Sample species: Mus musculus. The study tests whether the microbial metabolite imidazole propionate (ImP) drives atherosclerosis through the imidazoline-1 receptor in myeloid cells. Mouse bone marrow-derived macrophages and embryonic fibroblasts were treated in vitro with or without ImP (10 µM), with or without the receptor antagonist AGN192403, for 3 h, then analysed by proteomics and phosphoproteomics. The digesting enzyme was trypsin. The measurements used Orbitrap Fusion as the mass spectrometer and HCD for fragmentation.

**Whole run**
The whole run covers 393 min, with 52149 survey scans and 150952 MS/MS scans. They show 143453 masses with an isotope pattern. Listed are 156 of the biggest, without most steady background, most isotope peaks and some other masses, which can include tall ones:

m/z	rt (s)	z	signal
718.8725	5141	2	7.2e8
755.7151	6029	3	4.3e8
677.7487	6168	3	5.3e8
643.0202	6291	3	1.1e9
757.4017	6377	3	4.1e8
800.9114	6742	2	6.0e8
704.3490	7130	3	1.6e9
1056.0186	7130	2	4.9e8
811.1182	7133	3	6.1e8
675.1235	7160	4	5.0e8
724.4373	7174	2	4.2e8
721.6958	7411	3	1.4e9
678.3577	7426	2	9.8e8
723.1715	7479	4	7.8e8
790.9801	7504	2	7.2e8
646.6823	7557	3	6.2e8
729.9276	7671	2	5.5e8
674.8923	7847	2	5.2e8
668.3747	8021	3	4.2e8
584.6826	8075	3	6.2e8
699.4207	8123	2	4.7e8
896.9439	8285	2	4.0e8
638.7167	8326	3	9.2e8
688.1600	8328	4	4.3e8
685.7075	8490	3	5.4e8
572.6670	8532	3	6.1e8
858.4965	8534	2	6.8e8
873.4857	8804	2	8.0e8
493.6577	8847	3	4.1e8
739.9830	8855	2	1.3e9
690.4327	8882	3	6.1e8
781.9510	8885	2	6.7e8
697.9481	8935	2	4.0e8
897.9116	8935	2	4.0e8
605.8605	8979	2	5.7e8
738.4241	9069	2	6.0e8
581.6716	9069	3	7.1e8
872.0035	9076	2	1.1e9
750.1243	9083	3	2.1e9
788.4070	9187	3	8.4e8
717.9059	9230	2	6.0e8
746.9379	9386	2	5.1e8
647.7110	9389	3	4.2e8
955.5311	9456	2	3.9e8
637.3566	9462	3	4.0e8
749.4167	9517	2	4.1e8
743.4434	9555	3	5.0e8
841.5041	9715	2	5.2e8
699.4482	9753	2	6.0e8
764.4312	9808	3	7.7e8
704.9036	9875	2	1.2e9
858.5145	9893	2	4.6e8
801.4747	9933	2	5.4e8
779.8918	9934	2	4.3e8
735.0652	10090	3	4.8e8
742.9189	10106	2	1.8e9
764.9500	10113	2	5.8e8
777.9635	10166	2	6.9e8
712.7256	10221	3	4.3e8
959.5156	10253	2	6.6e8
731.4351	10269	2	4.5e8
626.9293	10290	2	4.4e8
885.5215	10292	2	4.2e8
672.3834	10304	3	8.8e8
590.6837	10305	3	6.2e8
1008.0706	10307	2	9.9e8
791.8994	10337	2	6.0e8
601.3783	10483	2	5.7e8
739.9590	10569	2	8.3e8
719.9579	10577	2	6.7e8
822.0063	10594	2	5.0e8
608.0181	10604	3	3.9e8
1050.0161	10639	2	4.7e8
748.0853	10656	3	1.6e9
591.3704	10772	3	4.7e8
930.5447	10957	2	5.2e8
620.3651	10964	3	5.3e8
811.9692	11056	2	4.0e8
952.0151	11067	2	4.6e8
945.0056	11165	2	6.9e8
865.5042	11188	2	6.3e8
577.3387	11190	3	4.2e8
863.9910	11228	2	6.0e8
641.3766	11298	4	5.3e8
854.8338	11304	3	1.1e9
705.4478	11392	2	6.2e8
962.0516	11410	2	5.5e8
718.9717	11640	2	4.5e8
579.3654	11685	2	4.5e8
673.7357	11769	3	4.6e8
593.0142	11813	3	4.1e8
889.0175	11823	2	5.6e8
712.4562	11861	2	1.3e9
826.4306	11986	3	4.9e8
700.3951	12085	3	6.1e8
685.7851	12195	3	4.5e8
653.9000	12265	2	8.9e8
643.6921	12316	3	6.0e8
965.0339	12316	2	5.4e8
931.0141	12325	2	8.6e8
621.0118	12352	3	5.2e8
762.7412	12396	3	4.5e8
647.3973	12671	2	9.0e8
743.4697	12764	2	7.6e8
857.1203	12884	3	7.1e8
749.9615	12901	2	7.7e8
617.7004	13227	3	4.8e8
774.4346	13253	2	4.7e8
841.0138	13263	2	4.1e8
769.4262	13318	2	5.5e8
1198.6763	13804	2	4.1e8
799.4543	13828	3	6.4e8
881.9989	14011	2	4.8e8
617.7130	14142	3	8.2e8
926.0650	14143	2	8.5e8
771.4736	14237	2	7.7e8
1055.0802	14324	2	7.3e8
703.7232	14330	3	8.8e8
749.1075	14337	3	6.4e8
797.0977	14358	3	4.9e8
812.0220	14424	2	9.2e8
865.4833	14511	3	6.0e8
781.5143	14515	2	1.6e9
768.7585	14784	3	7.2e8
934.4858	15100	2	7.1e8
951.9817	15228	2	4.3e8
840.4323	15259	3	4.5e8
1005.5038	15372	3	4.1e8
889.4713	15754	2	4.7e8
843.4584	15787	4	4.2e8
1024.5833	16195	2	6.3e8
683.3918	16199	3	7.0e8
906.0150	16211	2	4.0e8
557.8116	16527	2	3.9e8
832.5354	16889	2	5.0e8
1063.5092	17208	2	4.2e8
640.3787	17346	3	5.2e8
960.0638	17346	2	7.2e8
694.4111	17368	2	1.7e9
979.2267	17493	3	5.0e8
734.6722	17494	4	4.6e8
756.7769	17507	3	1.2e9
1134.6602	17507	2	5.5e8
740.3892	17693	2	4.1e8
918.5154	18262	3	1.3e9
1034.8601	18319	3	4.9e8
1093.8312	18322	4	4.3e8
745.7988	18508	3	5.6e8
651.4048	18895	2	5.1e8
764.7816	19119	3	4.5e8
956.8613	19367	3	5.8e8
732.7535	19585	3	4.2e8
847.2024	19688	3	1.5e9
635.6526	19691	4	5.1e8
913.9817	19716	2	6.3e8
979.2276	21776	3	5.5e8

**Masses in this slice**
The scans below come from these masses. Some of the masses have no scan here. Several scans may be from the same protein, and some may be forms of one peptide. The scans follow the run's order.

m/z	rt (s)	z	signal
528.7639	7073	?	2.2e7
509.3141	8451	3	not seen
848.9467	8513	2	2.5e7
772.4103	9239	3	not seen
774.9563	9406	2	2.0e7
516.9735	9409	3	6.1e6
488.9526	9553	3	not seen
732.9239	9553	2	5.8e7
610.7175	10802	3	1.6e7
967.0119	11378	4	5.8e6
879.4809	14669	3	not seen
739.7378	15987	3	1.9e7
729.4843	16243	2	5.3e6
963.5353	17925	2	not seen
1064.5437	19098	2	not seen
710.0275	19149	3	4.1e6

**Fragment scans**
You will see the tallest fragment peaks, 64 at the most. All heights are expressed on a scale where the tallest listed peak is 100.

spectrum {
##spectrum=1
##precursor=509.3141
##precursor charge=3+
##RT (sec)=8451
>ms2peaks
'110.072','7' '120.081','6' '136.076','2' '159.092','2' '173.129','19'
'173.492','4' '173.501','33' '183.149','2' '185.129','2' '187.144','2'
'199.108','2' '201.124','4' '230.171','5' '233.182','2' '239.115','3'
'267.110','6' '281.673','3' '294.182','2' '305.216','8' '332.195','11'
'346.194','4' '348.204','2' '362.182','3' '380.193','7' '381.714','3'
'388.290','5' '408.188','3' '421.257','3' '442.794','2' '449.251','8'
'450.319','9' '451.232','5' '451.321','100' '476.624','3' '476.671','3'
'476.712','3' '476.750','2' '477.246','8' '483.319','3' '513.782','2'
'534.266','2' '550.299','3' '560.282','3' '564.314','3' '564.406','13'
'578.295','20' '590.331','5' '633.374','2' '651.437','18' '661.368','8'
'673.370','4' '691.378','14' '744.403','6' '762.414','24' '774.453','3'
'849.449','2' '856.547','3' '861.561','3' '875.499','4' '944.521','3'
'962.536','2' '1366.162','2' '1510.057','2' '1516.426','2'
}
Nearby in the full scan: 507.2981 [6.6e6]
Peptide candidates: {"TPLHEIALSIK(tmtpro)": "99%"}
Fragment ions: 451.321 (y1); 762.414 (b7); 578.295 (b5); 173.129 (LS-28 internal); 651.437 (y3); 691.378 (b6); 564.406 (y2); 477.246 (PLHE internal); 305.216 (tag ion); 449.251 (b4); 661.368 (PLHEIA internal); 380.193 (LHE internal); 110.072 (Imm-H); 267.110 (HE internal); 744.403 (b7-18); 451.232 (HEIA internal); 590.331 (PLHEI internal); 201.124 (LS internal); 875.499 (b8); 346.194 (b6^2+); 673.370 (b6-18); 421.257 (a4); 362.182 (LHE-18 internal); 550.299 (a5); 944.521 (b9-18); 560.282 (b5-18); 239.115 (HE-28 internal); 381.714 (b7^2+); 962.536 (b9); 199.108 (b2); 348.204 (PLH internal); 294.182 (b3-18); 185.129 (IA internal)

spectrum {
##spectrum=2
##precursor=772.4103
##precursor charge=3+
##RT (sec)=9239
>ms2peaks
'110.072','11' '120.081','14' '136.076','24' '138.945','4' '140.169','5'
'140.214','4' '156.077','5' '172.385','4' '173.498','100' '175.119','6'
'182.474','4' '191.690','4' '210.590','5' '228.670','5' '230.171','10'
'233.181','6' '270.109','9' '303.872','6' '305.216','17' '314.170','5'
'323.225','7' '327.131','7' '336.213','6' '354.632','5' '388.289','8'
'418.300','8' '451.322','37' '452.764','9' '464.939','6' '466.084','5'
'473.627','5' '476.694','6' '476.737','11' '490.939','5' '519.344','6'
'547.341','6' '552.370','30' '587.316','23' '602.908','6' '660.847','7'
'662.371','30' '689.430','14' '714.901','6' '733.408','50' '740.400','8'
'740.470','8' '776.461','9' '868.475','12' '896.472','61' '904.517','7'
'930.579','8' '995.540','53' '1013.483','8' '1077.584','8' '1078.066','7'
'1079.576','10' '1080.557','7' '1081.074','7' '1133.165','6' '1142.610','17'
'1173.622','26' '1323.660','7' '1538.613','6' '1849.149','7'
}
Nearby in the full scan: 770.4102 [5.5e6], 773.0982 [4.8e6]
Peptide candidates: {"(tmtpro)-LEDAYVFPGDGASHTK(tmtpro)": "99%"}
Fragment ions: 896.472 (b5); 995.540 (b6); 733.408 (b4); 451.322 (y1); 662.371 (b3); 552.370 (y2); 1173.622 (y9); 136.076 (Imm-Y); 587.316 (y9^2+); 1142.610 (b7); 305.216 (tag ion); 689.430 (y3); 120.081 (Imm-F); 868.475 (a5); 110.072 (Imm-H); 452.764 (y6^2+); 270.109 (PGD internal); 776.461 (y4); 418.300 (b1); 904.517 (y6); 327.131 (PGDG internal); 660.847 (y10^2+); 336.213 (y3-18^2+); 519.344 (a2); 547.341 (b2)

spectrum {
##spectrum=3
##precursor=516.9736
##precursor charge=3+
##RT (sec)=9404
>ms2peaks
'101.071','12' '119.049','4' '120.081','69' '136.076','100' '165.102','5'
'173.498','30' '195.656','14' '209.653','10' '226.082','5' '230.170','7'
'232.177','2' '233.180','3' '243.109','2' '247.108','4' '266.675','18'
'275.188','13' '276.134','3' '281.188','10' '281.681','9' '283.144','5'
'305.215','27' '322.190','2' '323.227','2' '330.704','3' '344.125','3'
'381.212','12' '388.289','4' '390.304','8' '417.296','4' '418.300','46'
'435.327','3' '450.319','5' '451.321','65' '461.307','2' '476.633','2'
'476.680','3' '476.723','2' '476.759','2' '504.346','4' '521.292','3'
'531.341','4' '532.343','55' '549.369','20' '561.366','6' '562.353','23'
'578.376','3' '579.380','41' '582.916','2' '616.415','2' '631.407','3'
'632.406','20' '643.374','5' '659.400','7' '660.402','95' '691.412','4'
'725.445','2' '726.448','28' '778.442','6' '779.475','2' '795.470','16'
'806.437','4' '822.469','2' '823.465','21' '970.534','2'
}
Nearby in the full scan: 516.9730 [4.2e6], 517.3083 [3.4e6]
Peptide candidates: {"(tmtpro)-LNQYFQK(tmtpro)": "99%"}
Fragment ions: 136.076 (Imm-Y); 660.402 (b3); 120.081 (Imm-F); 451.321 (y1); 532.343 (b2); 418.300 (b1); 579.380 (y2); 726.448 (y3); 305.215 (tag ion); 562.353 (y2-17); 823.465 (b4); 632.406 (a3); 795.470 (a4); 101.071 (Imm-Q); 281.681 (y2-17^2+); 390.304 (a1); 561.366 (y2-18); 643.374 (b3-17); 504.346 (a2); 806.437 (b4-17); 276.134 (FQ internal); 243.109 (NQ internal); 970.534 (b5)

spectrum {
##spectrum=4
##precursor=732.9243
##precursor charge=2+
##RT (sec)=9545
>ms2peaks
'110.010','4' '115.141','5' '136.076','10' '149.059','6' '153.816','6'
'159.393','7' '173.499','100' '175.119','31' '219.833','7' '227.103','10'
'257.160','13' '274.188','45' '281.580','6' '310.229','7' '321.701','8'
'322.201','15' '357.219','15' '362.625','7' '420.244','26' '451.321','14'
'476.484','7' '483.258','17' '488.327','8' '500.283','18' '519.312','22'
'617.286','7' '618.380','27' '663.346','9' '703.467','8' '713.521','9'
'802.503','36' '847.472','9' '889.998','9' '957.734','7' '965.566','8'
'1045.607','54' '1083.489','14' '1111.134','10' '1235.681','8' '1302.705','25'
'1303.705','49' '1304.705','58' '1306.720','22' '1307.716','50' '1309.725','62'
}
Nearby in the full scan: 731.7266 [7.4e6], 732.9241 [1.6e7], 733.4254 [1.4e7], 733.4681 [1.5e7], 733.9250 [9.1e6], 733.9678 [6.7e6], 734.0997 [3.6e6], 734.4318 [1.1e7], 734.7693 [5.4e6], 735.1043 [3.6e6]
Peptide candidates: {"(tmtpro)-DVVLAYPEVR": "99%"}
Fragment ions: 1045.607 (y9); 274.188 (y2); 802.503 (b5); 175.119 (y1); 618.380 (b3); 420.244 (b1); 519.312 (b2); 500.283 (y4); 483.258 (y4-17); 257.160 (y2-17); 136.076 (Imm-Y); 663.346 (y5); 847.472 (y7); 965.566 (b6)

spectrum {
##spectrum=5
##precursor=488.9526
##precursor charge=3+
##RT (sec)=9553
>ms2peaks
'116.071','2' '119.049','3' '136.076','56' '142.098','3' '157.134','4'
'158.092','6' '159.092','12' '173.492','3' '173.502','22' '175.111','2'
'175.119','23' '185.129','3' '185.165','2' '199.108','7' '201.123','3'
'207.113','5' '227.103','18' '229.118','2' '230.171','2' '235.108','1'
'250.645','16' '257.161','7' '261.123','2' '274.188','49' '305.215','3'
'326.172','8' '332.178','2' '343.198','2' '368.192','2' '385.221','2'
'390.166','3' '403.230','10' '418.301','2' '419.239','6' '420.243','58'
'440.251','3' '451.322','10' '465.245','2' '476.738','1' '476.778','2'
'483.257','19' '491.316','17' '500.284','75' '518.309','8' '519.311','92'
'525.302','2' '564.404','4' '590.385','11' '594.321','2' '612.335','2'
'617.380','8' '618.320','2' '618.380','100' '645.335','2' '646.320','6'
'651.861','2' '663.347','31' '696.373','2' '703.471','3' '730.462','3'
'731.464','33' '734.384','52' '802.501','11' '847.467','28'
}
Same neutral mass as scan 4, at another charge and at about the same time. Shared peaks include that scan's b2, b3, b5, y1, y2, y4, y5 and y7.
Peptide candidates: {"(tmtpro)-DVVLAYPEVR": "99%"}
Fragment ions: 618.380 (b3); 519.311 (b2); 500.284 (y4); 420.243 (b1); 136.076 (Imm-Y); 734.384 (y6); 274.188 (y2); 731.464 (b4); 663.347 (y5); 847.467 (y7); 175.119 (y1); 483.257 (y4-17); 227.103 (PE internal); 491.316 (a2); 250.645 (y4^2+); 802.501 (b5); 590.385 (a3); 403.230 (y3); 326.172 (PEV internal); 257.161 (y2-17); 199.108 (PE-28 internal); 158.092 (y1-17); 646.320 (y5-17); 207.113 (AY-28 internal); 157.134 (LA-28 internal); 185.129 (LA internal); 305.215 (tag ion); 703.471 (a4); 390.166 (YPE internal); 201.123 (EV-28 internal); 385.221 (y3-18); 332.178 (y5^2+); 229.118 (EV internal); 261.123 (YP internal); 645.335 (y5-18); 235.108 (AY internal)

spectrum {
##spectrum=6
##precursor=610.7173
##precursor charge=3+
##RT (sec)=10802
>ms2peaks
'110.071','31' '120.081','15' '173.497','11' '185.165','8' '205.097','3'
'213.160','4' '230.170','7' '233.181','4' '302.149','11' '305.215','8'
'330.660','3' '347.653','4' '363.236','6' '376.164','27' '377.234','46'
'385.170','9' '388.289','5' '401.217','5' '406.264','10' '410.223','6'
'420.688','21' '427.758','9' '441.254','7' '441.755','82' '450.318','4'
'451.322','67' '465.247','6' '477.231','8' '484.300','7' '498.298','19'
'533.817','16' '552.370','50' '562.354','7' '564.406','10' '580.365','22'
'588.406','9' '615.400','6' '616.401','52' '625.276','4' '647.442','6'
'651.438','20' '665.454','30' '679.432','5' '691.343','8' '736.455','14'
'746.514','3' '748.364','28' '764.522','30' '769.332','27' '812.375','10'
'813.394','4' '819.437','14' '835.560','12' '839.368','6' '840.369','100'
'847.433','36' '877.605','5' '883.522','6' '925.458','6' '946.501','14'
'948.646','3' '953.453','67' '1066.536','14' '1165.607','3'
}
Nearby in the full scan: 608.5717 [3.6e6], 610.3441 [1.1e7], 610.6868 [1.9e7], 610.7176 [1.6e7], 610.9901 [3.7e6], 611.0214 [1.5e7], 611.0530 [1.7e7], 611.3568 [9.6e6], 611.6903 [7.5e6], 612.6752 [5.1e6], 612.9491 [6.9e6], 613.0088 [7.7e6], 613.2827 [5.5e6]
Relative to scan 1, this peptide measures about 304.21 Da heavier. The peaks in common include scan 1's y1, y2 and y3. Moved by the same mass, divided by the ion's charge: that scan's b6^2+ to 498.298, b7^2+ to 533.817.
Peptide candidates: {"(tmtpro)-TPLHEIALSIK(tmtpro)": "99%"}
Fragment ions: 441.755 (b5^2+); 451.322 (y1); 616.401 (b3); 377.234 (b4^2+); 110.071 (Imm-H); 764.522 (y4); 651.438 (y3); 498.298 (b6^2+); 533.817 (b7^2+); 835.560 (y5); 406.264 (b1); 564.406 (y2); 588.406 (a3); 305.215 (tag ion); 948.646 (y6); 746.514 (y4-18)
Likely co-fragmented peptide: (tmtpro)-C(cam)C(cam)SGAIIVLTK(tmtpro) (3+), giving 552.370 (y2); 625.276 (b2); 665.454 (y3); 769.332 (b4); 840.369 (b5); 877.605 (y5); 953.453 (b6); 1066.536 (b7); 1165.607 (b8)

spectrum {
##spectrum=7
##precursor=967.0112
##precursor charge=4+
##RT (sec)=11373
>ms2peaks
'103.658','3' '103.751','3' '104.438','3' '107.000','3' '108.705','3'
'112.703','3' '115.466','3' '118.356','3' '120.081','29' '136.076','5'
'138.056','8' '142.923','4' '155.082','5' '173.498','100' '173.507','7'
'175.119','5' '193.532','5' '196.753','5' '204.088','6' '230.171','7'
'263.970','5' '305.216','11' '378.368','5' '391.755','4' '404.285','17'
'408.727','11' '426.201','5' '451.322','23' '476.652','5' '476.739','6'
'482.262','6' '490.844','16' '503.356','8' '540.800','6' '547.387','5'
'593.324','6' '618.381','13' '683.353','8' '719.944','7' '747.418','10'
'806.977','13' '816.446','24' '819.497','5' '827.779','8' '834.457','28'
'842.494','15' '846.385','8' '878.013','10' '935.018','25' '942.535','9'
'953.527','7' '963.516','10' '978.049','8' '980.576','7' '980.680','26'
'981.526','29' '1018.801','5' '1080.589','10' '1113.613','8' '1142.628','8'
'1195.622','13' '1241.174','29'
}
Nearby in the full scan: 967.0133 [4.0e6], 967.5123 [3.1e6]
Peptide candidates: {"(tmtpro)-VVDESFVDTSPTGPSSAEAASSSEELPK(tmtpro)K(tmtpro) with an M+1 precursor": "99%"}
Fragment ions: 1241.174 (y19^2+); 981.526 (b6); 120.081 (Imm-F); 834.457 (b5); 980.680 (y3); 816.446 (b5-18); 451.322 (y1); 404.285 (b1); 490.844 (y3^2+); 842.494 (y10^2+); 1195.622 (b8); 618.381 (b3); 806.977 (y9^2+); 305.216 (tag ion); 1080.589 (b7); 963.516 (b6-18); 747.418 (b4); 878.013 (y11^2+); 942.535 (y12^2+); 978.049 (y13^2+); 503.356 (b2); 827.779 (y19^3+); 1113.613 (y16^2+); 953.527 (a6); 719.944 (y7^2+); 547.387 (y4^2+); 155.082 (GP internal)

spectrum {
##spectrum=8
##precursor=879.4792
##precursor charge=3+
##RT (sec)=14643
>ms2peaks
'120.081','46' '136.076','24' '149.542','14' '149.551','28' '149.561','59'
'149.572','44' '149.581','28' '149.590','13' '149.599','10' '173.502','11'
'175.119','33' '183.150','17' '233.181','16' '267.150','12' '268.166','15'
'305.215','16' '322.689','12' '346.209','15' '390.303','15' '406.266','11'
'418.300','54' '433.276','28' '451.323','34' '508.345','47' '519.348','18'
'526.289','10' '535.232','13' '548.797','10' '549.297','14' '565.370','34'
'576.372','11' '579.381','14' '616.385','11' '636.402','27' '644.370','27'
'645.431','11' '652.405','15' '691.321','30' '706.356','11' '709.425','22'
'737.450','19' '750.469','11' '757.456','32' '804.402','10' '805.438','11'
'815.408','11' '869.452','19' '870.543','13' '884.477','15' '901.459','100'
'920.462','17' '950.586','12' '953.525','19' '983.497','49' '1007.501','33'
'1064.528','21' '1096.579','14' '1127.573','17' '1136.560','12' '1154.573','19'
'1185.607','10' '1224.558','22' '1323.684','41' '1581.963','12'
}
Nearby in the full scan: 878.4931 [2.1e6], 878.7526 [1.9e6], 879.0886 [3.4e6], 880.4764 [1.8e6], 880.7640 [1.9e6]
Peptide candidates: {"(tmtpro)-QPNIISQLDPVNEHMLNTIR": "90%"}
Fragment ions: 1323.684 (y11); 175.119 (y1); 757.456 (b4); 433.276 (b1); 644.370 (b3); 1127.573 (y9); 305.215 (tag ion); 884.477 (y7); 870.543 (b5); 616.385 (y5)
Likely co-fragmented peptide: (tmtpro)-IFSGC(cam)NIENAC(cam)YPLGVC(cam)AER (3+), giving 535.232 (y4); 565.370 (b2); 652.405 (b3); 691.321 (y6); 709.425 (b4); 804.402 (y7); 869.452 (b5); 901.459 (y8); 983.497 (b6); 1064.528 (y9); 1096.579 (b7); 1224.558 (y10)

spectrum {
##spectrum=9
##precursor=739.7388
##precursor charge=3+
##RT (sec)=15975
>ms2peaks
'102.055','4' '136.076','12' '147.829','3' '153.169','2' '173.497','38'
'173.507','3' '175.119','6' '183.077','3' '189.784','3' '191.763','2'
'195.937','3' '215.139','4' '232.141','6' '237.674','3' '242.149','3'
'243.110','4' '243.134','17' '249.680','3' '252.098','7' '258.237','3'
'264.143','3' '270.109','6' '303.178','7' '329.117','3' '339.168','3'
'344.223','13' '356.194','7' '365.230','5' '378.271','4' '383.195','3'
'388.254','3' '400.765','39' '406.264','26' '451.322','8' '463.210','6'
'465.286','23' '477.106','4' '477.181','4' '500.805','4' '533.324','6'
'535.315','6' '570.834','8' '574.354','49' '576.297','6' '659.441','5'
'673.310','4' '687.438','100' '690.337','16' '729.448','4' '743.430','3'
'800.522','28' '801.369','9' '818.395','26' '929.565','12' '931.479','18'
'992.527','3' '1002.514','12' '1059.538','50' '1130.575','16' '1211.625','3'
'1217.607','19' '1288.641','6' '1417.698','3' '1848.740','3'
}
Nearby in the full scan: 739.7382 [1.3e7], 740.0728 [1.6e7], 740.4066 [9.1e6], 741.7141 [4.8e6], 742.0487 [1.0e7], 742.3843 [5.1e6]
Peptide candidates: {"(tmtpro)-TPAILEASAGAIQNLC(cam)AGR": "99%"}
Fragment ions: 687.438 (b4); 1059.538 (y10); 574.354 (b3); 800.522 (b5); 406.264 (b1); 818.395 (y7); 1217.607 (y12); 931.479 (y8); 243.134 (LE internal); 690.337 (y6); 1130.575 (y11); 1002.514 (y9); 929.565 (b6); 801.369 (y7-17); 356.194 (IQN internal); 303.178 (y3); 463.210 (y4); 576.297 (y5); 232.141 (y2); 175.119 (y1); 1288.641 (y13); 659.441 (a4); 215.139 (LE-28 internal); 673.310 (y6-17); 102.055 (Imm-E); 243.110 (QN internal); 378.271 (a1); 1417.698 (y14); 242.149 (IQ internal)

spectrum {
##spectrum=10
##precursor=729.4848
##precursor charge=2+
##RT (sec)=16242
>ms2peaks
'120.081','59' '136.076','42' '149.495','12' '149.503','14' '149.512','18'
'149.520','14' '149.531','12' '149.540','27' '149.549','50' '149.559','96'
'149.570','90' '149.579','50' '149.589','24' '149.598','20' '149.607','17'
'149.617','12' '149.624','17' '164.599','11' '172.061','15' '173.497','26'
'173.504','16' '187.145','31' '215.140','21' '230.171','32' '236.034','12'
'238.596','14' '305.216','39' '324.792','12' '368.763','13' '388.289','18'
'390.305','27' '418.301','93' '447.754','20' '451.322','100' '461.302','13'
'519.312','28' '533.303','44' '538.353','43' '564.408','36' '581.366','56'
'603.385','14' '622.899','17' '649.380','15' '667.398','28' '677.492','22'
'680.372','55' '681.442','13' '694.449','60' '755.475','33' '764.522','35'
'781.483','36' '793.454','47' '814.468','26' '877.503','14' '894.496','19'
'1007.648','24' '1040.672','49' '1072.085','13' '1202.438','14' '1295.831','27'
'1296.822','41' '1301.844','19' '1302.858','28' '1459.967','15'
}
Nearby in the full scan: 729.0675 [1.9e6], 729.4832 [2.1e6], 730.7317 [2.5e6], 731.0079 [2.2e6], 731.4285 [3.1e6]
Peptide candidates: {"(tmtpro)-IYISLLK(tmtpro)": "99%"}
Fragment ions: 451.322 (y1); 418.301 (b1); 694.449 (b3); 581.366 (b2); 1040.672 (y6); 136.076 (Imm-Y); 305.216 (tag ion); 781.483 (b4); 564.408 (y2); 764.522 (y4); 390.305 (a1); 1007.648 (b6); 677.492 (y3)

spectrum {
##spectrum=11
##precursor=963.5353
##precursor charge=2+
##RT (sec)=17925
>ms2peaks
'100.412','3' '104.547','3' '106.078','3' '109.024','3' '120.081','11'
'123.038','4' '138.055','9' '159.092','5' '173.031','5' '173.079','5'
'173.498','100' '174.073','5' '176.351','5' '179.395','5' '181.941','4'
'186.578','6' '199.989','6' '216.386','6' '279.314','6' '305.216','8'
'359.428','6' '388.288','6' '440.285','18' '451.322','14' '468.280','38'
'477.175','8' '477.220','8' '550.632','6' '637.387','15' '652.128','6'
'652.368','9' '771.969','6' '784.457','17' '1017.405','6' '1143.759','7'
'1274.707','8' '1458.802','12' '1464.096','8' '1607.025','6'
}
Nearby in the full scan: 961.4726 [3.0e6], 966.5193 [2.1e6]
Peptide candidates: {"(tmtpro)-YPSPFFVFGEK(tmtpro)": "99%"}
Fragment ions: 468.280 (b1); 440.285 (a1); 784.457 (y4); 637.387 (y3); 451.322 (y1); 1458.802 (y10); 120.081 (Imm-F); 652.368 (b3); 305.216 (tag ion); 1274.707 (y8)

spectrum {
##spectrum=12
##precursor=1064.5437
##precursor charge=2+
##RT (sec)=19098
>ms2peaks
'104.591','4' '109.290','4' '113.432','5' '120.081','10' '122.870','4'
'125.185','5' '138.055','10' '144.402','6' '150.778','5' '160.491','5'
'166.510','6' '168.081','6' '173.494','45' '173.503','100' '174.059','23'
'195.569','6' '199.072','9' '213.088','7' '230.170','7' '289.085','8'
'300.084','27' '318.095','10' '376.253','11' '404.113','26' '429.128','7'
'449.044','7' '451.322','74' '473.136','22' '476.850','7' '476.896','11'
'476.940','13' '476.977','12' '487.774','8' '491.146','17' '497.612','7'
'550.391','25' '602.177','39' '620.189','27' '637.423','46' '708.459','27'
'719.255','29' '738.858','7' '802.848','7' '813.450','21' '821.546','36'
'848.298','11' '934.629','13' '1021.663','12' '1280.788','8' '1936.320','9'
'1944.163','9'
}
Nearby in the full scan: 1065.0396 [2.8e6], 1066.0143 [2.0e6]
Peptide candidates: {"(ac)-MDDSEVESTASILASVK(tmtpro)": "90%"}
Fragment ions: 451.322 (y1); 637.423 (y3); 602.177 (b5-18); 821.546 (y5); 719.255 (b6); 708.459 (y4); 620.189 (b5); 300.084 (DDS-18 internal); 404.113 (b3); 550.391 (y2); 174.059 (b1); 473.136 (b4-18); 491.146 (b4); 934.629 (y6); 1021.663 (y7); 848.298 (b7); 318.095 (DDS internal); 1280.788 (y10); 289.085 (b2)

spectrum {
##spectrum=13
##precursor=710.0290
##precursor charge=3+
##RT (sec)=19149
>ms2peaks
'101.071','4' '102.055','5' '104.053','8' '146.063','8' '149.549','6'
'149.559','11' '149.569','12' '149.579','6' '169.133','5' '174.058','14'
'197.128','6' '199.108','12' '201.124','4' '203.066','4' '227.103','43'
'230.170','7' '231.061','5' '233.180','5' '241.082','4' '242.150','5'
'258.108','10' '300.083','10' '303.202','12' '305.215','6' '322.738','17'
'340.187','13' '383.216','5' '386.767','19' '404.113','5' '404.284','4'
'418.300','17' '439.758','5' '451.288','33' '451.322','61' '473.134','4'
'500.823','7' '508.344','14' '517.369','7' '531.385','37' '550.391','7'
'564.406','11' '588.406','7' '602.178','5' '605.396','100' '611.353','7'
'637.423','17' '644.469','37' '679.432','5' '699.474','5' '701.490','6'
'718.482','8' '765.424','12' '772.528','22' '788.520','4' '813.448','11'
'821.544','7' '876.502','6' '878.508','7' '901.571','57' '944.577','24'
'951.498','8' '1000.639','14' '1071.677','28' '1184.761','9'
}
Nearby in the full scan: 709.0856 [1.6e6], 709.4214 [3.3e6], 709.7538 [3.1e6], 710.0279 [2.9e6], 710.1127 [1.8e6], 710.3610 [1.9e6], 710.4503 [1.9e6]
Same neutral mass as scan 12, at another charge. Recurring here: scan 12's b1, b3, y1, y2, y3 and y5.
Peptide candidates: {"(ac)-MDDSEVESTASILASVK(tmtpro)": "90%"}
Fragment ions: 451.322 (y1); 637.423 (y3); 174.058 (b1); 146.063 (a1); 104.053 (Imm-M); 550.391 (y2); 821.544 (y5); 305.215 (tag ion); 602.178 (b5-18); 404.113 (b3); 102.055 (Imm-E); 473.134 (b4-18)

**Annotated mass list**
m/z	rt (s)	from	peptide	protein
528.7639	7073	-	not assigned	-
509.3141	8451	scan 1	TPLHEIALSIK(tmtpro)	Dhx9
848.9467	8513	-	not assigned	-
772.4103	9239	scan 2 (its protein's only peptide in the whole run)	(tmtpro)-LEDAYVFPGDGASHTK(tmtpro)	Polr3h (rests on one peptide)
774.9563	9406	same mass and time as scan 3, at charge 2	(tmtpro)-LNQYFQK(tmtpro)	Dhx9
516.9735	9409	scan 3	(tmtpro)-LNQYFQK(tmtpro)	Dhx9
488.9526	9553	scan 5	(tmtpro)-DVVLAYPEVR	Dhx9
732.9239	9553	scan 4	(tmtpro)-DVVLAYPEVR	Dhx9
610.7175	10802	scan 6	(tmtpro)-TPLHEIALSIK(tmtpro)	Dhx9
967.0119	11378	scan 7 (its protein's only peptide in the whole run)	(tmtpro)-VVDESFVDTSPTGPSSAEAASSSEELPK(tmtpro)K(tmtpro) with an M+1 precursor	Polr3h (rests on one peptide)
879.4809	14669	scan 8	(tmtpro)-QPNIISQLDPVNEHMLNTIR	Dhx9
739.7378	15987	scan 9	(tmtpro)-TPAILEASAGAIQNLC(cam)AGR	Ctnnd1
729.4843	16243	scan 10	(tmtpro)-IYISLLK(tmtpro)	Ctnnd1
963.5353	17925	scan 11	(tmtpro)-YPSPFFVFGEK(tmtpro)	Dhx9
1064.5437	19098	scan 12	(ac)-MDDSEVESTASILASVK(tmtpro)	Ctnnd1
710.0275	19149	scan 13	(ac)-MDDSEVESTASILASVK(tmtpro)	Ctnnd1

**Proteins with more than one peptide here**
- Scans 1, 3, 4, 5, 6, 8 and 11: 5 peptides of ATP-dependent RNA helicase A (Dhx9, O70133). These scans cover residues 187-193, 531-540, 798-808, 1040-1050 and 1118-1137 of its 1380 residues.
- Scans 2 and 7: 2 peptides of DNA-directed RNA polymerase III subunit RPC8 (Polr3h, Q9D2C6). These scans cover residues 54-69 and 152-180 of its 204 residues.
- Scans 9, 10, 12 and 13: 3 peptides of Catenin delta-1 (Ctnnd1, P30999). These scans cover residues 1-17, 667-673 and 677-695 of its 938 residues.